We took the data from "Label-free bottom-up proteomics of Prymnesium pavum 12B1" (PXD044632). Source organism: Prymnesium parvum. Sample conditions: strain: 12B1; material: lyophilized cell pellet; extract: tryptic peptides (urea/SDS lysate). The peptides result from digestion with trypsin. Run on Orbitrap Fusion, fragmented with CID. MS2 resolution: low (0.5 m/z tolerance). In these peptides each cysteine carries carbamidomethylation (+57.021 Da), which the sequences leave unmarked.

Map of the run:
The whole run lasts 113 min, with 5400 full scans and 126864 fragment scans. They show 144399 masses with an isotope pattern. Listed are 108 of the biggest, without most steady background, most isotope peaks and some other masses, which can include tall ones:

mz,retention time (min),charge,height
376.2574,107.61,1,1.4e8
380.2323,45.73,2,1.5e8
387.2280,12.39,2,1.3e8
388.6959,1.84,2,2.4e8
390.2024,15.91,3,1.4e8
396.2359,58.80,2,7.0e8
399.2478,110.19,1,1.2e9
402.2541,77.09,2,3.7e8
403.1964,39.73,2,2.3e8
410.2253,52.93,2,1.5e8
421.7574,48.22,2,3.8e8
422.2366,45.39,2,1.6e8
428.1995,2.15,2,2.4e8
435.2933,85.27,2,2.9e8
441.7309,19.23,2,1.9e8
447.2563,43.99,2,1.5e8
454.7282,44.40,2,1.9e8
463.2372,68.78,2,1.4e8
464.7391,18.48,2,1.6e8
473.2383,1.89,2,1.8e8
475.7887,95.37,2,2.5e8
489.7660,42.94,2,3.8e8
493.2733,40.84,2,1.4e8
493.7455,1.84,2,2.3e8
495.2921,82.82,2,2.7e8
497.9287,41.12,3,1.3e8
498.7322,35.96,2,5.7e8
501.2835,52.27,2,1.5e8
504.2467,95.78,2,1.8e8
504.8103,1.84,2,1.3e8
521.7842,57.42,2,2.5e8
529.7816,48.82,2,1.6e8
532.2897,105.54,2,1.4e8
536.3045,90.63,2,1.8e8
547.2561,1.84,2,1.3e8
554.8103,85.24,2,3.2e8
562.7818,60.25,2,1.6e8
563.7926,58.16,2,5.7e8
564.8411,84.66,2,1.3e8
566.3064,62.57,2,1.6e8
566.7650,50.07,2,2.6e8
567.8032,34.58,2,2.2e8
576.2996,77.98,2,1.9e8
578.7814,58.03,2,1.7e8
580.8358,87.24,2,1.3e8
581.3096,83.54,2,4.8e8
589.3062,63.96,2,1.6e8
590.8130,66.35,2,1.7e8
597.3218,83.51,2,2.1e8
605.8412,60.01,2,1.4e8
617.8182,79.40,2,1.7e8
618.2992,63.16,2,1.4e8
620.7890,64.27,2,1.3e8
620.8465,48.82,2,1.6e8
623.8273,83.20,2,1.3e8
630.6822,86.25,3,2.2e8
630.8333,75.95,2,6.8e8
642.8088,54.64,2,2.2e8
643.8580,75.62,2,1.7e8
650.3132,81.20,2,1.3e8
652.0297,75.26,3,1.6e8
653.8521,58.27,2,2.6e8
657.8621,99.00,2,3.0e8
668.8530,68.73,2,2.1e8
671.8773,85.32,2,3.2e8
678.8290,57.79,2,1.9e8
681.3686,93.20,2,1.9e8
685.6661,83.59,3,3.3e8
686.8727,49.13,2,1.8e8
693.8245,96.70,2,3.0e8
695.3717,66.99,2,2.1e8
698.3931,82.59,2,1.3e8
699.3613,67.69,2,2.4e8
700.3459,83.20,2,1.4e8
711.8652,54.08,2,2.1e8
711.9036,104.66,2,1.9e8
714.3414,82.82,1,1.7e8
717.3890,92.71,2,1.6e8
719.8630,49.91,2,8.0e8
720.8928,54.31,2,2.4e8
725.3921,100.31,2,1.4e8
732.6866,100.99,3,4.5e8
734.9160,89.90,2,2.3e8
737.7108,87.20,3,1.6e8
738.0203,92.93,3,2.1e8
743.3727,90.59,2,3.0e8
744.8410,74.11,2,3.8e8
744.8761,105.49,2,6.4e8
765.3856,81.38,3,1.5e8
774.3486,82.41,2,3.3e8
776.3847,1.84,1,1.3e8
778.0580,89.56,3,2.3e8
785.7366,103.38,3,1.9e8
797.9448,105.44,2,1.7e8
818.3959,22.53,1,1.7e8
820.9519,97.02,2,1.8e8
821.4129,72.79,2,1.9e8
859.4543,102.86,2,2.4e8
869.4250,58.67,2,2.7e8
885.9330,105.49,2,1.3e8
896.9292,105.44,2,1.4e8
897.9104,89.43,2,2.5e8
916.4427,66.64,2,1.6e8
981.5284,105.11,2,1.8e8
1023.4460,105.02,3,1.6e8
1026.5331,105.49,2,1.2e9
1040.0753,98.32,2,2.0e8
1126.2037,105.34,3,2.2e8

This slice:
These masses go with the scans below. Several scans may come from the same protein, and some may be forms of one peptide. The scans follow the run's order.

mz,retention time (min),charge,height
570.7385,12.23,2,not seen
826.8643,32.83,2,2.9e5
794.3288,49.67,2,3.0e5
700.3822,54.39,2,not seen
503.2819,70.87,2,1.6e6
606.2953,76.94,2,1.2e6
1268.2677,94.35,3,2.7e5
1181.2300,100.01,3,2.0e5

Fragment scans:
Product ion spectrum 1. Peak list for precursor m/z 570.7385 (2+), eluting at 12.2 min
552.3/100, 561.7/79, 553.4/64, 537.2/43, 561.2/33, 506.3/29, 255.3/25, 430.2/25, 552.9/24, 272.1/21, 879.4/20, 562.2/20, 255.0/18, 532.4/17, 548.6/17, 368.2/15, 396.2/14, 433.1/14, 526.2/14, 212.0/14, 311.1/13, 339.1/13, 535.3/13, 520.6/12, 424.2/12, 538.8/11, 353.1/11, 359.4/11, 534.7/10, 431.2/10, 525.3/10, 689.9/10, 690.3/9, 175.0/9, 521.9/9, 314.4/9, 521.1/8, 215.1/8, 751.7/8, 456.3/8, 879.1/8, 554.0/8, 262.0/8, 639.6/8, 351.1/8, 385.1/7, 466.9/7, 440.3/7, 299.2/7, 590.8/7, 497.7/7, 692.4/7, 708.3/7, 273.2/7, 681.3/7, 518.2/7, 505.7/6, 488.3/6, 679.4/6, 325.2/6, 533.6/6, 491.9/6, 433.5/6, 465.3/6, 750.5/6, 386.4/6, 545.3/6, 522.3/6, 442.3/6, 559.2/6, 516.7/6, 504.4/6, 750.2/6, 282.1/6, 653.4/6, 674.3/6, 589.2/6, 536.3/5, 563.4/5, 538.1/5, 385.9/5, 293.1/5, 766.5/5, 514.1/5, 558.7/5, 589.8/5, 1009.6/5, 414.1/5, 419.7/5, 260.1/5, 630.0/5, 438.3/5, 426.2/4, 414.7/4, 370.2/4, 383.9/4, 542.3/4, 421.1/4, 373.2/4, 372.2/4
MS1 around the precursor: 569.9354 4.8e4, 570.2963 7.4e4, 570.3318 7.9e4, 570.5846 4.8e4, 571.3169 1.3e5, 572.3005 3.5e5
Hits: {"TCEAM[+15.9949]VGNSR": 0.99}
Peak assignments:
175.0 y1
373.2 b3-H2O
433.1 y4
520.6 y9^2
532.4 y5
561.7 precursor-H2O^2
679.4 y6
690.3 b6-H2O
708.3 b6
750.5 y7
879.4 y8 or b8

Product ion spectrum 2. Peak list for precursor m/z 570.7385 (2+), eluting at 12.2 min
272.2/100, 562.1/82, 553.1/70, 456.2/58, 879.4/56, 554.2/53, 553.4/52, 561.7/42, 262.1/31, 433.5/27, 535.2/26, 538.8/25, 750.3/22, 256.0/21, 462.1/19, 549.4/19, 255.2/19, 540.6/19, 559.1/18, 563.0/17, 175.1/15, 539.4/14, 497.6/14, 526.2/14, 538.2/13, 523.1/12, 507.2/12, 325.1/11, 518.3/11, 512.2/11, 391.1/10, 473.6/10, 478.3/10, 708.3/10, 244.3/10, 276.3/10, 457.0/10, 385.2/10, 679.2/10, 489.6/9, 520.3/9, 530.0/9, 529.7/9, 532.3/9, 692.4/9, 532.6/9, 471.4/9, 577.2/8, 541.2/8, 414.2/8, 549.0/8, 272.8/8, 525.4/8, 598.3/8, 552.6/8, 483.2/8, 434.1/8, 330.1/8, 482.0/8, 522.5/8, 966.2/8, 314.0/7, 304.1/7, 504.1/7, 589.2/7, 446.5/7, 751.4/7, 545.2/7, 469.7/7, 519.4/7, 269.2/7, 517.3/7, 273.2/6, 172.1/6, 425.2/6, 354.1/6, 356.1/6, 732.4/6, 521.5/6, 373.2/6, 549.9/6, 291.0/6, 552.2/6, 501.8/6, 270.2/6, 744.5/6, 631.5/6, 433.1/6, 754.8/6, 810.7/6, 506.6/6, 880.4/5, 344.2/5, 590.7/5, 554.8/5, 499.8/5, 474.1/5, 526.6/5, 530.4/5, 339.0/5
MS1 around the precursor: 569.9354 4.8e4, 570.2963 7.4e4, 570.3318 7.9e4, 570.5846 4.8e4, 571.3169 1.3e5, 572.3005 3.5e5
Same precursor as scan 1 and at about the same time. Shared peaks include scan 1's b6, y1, y4, y5, y6, y7 and y9^2.
Hits: {"TCEAM[+15.9949]VGNSR": 0.99}
Peak assignments:
175.1 y1
262.1 y2 or b2
373.2 b3-H2O
391.1 b3
433.5 y4
434.1 a4
462.1 b4
520.3 y9^2
532.3 y5
562.1 precursor-H2O^2
679.2 y6
708.3 b6
732.4 y7-H2O
750.3 y7
751.4 y7 iso1
879.4 y8
880.4 y8 iso1
966.2 b9

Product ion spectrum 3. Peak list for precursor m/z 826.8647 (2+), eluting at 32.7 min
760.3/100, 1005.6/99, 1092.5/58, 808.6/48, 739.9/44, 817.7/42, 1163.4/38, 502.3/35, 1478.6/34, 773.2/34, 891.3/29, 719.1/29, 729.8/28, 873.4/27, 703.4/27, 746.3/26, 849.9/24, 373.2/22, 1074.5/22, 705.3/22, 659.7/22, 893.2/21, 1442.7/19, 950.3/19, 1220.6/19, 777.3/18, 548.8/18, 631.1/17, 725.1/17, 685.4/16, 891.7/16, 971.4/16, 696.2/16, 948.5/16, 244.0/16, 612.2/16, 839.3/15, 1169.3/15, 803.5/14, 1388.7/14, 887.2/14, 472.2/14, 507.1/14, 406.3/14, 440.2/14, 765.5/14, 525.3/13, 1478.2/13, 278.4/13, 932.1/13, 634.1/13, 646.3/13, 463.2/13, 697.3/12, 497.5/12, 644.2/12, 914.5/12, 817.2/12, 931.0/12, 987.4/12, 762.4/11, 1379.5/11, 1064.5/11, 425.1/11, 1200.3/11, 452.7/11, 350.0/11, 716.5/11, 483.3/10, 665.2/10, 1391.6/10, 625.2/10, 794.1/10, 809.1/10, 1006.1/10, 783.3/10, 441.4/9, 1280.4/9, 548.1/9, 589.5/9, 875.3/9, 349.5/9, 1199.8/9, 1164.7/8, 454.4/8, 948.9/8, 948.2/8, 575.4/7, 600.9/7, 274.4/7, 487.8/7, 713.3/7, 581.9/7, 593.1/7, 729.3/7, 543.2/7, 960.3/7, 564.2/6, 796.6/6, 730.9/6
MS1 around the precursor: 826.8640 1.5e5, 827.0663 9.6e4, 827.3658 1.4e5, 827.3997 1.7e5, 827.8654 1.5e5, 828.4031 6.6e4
Hits: {"SSSGGGGASGGMGGGSEVVR": 0.99}
Peak assignments:
244.0 b3-H2O
274.4 y2
373.2 y3
472.2 b7-H2O
502.3 y4
543.2 b8-H2O
589.5 y5
646.3 y6
685.4 y7-H2O
703.4 y7
705.3 b10
739.9 y18^2
760.3 y8
762.4 b11
783.3 y19^2
817.7 precursor-H2O^2
873.4 y9-H2O
875.3 b12-H2O
891.3 y9
893.2 b12
948.5 y10
950.3 b13
987.4 y11-H2O
1005.6 y11
1064.5 b15
1074.5 y12-H2O
1092.5 y12
1163.4 y13
1220.6 y14
1280.4 b17
1379.5 b18
1391.6 y17
1478.6 y18

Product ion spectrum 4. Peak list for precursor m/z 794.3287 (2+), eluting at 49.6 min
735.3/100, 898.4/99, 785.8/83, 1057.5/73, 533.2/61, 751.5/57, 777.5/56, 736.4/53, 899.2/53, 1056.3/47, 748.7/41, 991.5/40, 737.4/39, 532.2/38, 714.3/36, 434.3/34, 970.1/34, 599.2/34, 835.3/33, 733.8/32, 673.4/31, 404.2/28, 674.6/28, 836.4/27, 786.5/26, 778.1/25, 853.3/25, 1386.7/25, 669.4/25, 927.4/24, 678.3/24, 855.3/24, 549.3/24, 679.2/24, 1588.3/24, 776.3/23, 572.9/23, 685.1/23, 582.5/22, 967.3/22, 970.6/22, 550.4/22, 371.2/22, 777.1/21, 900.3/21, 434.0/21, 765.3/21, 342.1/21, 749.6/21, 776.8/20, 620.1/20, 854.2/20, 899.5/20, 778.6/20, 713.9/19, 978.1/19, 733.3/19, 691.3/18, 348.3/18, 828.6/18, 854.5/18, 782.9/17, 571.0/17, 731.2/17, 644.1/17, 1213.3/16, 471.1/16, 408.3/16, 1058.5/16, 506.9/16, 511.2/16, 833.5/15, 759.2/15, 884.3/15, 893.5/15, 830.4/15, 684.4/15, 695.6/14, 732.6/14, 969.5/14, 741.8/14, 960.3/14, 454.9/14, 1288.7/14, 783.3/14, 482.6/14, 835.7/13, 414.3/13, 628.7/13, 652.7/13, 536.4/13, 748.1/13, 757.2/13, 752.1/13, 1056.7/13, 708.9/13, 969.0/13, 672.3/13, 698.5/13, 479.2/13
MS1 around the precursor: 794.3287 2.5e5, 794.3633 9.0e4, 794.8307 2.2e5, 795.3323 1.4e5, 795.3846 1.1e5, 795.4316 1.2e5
Hits: {"ATEMVSAYGEDDSGR": 0.99}
Peak assignments:
434.3 y4
532.2 b5
549.3 y5
672.3 b7-H2O
678.3 y6
735.3 y7
736.4 y7 iso1
785.8 precursor-H2O^2
853.3 b8
898.4 y8
969.5 y9
1056.3 y10

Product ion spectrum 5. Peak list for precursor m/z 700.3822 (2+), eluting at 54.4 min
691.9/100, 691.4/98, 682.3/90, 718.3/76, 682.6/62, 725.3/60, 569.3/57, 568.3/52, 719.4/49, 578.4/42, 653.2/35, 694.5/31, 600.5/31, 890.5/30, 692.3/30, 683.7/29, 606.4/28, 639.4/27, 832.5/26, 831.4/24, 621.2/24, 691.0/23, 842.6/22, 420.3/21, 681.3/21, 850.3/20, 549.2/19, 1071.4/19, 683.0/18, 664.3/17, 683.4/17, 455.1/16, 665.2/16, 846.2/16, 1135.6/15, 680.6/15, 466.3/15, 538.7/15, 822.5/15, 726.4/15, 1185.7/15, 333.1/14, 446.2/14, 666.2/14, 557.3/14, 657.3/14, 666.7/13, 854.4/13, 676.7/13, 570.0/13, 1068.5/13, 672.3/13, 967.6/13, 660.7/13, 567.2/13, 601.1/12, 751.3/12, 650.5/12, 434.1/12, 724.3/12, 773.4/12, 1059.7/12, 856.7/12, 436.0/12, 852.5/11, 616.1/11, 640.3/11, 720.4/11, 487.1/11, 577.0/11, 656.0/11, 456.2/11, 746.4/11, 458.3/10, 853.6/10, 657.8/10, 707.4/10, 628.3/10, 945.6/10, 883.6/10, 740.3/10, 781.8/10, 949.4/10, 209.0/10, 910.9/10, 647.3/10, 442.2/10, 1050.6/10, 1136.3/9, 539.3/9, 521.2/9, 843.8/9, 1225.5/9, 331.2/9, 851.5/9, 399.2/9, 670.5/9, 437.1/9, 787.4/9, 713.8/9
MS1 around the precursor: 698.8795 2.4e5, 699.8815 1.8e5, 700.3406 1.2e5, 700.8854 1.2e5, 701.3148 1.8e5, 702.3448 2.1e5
Hits: none found

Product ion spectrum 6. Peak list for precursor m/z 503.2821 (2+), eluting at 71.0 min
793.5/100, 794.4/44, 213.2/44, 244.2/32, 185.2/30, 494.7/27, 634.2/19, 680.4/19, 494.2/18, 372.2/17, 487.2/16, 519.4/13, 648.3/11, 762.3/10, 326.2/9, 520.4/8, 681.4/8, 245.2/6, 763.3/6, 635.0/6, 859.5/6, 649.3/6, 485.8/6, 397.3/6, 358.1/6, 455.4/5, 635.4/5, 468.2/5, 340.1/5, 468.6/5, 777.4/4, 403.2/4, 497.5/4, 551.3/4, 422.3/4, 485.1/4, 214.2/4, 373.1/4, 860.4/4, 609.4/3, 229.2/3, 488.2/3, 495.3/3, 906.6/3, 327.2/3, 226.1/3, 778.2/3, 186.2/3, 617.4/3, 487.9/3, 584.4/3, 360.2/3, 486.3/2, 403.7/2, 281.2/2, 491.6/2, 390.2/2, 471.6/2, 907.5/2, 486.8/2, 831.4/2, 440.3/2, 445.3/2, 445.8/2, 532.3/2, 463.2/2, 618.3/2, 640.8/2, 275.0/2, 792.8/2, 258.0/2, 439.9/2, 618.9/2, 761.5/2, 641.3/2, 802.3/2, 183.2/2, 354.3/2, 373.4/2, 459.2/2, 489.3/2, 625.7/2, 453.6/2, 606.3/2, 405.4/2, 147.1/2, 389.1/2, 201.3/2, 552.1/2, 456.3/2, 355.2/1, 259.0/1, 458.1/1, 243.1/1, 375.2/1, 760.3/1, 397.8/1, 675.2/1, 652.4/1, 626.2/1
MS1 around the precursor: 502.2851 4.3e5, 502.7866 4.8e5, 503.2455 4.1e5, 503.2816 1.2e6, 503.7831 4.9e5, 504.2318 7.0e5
Hits: {"VLLEEFQK": 0.99}
Peak assignments:
185.2 a2
213.2 b2
326.2 b3
422.3 y3
455.4 b4
456.3 b4 iso1
494.2 precursor-H2O^2
551.3 y4
552.1 y4 iso1
584.4 b5
680.4 y5
681.4 y5 iso1
793.5 y6
794.4 y6 iso1
859.5 b7
860.4 b7 iso1
906.6 y7

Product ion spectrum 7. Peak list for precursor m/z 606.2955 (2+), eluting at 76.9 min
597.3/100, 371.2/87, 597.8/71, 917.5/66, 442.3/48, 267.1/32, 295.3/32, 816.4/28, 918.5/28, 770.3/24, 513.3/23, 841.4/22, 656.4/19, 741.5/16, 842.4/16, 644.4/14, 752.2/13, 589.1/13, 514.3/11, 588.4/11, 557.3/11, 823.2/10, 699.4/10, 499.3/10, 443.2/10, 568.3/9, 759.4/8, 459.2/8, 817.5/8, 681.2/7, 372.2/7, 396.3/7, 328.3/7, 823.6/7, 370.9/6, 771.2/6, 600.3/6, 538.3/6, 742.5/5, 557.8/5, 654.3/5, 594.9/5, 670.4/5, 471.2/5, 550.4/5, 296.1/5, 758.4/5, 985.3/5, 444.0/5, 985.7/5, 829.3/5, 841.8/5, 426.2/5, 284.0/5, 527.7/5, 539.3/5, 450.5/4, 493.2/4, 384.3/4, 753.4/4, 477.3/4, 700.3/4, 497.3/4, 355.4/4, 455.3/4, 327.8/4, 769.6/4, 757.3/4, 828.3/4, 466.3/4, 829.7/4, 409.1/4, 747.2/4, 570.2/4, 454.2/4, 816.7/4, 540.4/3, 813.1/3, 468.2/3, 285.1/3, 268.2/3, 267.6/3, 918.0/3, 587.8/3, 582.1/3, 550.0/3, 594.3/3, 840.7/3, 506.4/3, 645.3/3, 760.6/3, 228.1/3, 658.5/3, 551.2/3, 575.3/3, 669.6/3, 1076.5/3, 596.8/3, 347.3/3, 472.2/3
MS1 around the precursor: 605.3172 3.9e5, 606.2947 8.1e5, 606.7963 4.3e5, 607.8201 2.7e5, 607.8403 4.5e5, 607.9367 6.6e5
Hits: {"FFTGDMAAPVR": 0.99}
Peak assignments:
267.1 a2
295.3 b2
371.2 y3
372.2 y3 iso1
442.3 y4
443.2 y4 iso1
513.3 y5
568.3 b5
597.3 precursor-H2O^2
644.4 y6
645.3 y6 iso1
699.4 b6
700.3 b6 iso1
752.2 b7-H2O
753.4 b7-H2O iso1
759.4 y7
770.3 b7
771.2 b7 iso1
816.4 y8
841.4 b8
917.5 y9

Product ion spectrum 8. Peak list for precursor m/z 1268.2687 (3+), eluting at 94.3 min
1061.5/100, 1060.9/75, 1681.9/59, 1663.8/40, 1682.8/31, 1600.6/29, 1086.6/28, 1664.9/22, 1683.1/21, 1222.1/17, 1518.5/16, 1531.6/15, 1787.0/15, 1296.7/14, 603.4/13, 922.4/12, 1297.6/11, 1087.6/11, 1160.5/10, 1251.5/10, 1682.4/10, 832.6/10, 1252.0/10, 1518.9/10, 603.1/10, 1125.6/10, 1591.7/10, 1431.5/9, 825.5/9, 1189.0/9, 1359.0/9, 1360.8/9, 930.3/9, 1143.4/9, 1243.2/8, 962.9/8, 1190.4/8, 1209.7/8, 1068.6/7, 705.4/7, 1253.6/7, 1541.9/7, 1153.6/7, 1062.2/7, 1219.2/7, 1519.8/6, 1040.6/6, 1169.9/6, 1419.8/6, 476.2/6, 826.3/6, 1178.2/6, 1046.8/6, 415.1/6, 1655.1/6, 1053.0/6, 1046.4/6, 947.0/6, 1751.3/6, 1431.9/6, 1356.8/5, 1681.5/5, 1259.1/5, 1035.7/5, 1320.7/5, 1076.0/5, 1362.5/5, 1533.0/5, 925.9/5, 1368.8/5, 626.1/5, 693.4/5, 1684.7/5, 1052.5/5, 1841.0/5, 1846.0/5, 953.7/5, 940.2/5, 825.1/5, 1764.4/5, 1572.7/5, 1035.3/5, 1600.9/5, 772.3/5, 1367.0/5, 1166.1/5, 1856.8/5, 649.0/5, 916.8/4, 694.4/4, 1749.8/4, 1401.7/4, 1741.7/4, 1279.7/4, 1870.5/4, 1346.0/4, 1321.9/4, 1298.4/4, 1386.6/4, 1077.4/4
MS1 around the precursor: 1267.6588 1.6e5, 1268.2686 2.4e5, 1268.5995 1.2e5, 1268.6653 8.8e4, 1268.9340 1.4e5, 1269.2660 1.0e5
Hits: {"ILGTQAHYYIAEASYPPAADDEEPLPEGTVPTEEK with an M+1 precursor": 0.90}
Peak assignments:
603.4 y5
649.0 y12^2
832.6 b15-H2O^2
1060.9 y20^2
1068.6 y10-H2O
1086.6 y10
1087.6 y10 iso1
1160.5 b10
1189.0 b22^2
1222.1 y23^2
1253.6 b23^2
1279.7 y12-NH3
1296.7 y12
1297.6 y12 iso1
1359.0 b25^2
1360.8 b12
1431.9 b13
1518.9 b14
1519.8 b14 iso1
1600.6 b30^2
1663.8 b15-H2O
1681.9 b15

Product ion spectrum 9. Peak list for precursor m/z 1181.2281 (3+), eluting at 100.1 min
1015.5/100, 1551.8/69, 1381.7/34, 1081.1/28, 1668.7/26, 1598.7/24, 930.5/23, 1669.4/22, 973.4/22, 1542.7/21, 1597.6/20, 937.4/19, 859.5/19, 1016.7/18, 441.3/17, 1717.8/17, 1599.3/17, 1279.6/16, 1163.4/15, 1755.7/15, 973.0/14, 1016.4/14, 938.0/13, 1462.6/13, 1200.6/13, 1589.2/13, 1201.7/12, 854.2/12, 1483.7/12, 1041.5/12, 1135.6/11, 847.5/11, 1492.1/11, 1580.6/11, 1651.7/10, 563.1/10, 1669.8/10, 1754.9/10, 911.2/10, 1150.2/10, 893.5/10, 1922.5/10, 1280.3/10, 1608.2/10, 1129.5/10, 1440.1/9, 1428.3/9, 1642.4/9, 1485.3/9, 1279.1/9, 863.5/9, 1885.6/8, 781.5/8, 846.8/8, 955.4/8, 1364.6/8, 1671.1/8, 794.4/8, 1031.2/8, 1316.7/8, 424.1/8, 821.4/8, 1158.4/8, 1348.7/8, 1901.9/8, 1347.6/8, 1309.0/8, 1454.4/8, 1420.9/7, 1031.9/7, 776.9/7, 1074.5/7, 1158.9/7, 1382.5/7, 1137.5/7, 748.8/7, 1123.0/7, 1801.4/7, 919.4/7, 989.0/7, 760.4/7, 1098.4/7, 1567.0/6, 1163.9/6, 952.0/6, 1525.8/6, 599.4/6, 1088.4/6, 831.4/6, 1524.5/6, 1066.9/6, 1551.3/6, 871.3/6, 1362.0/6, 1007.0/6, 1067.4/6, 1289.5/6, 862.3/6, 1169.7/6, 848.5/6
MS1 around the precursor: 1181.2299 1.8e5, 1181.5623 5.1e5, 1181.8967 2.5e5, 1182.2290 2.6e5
Hits: {"ANAALPMSDNPEGLSEAPTNTLFGQPASANAATGQK": 0.90}
Peak assignments:
441.3 b5
760.4 y8
781.5 y16^2
847.5 y9
848.5 y9 iso1
871.3 b9
937.4 y19^2
973.4 y20^2
1015.5 y11
1016.4 y11 iso1
1041.5 b21^2
1081.1 y22^2
1137.5 y23^2
1200.6 y13
1201.7 y13 iso1
1279.6 y26^2
1347.6 y14
1364.6 b14-NH3
1381.7 b14
1428.3 y29-H2O^2
1551.3 y31^2
1597.6 b16
1608.2 y32^2
1651.7 b17-NH3
1668.7 b17

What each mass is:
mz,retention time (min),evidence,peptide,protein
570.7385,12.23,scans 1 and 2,TCEAM[+15.9949]VGNSR,2Fe-2S ferredoxin-type domain-containing protein (A0AB34JHF9)
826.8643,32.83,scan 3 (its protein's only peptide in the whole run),SSSGGGGASGGMGGGSEVVR,Poly [ADP-ribose] polymerase (A0AB34INT3) (rests on one peptide)
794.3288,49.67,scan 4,ATEMVSAYGEDDSGR,PUM-HD domain-containing protein (A0AB34ISI4)
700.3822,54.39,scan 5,not assigned,-
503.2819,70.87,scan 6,VLLEEFQK,4-(cytidine 5'-diphospho)-2-C-methyl-D-erythritol kinase (A0AB34JBJ0)
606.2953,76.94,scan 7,FFTGDMAAPVR,Radial spokehead-like protein (A0AB34IAS8)
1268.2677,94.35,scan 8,ILGTQAHYYIAEASYPPAADDEEPLPEGTVPTEEK with an M+1 precursor,Radial spokehead-like protein (A0AB34IAS8)
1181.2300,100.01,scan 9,ANAALPMSDNPEGLSEAPTNTLFGQPASANAATGQK,PUM-HD domain-containing protein (A0AB34ISI4)

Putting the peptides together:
- Scans 4 and 9: 2 peptides of PUM-HD domain-containing protein (AB1Y20_010792, A0AB34ISI4). These scans cover residues 21-56 and 530-544 of its 634 residues.
- Scans 7 and 8: 2 peptides of Radial spokehead-like protein (AB1Y20_016695, A0AB34IAS8). These scans cover residues 148-182 and 221-231 of its 454 residues.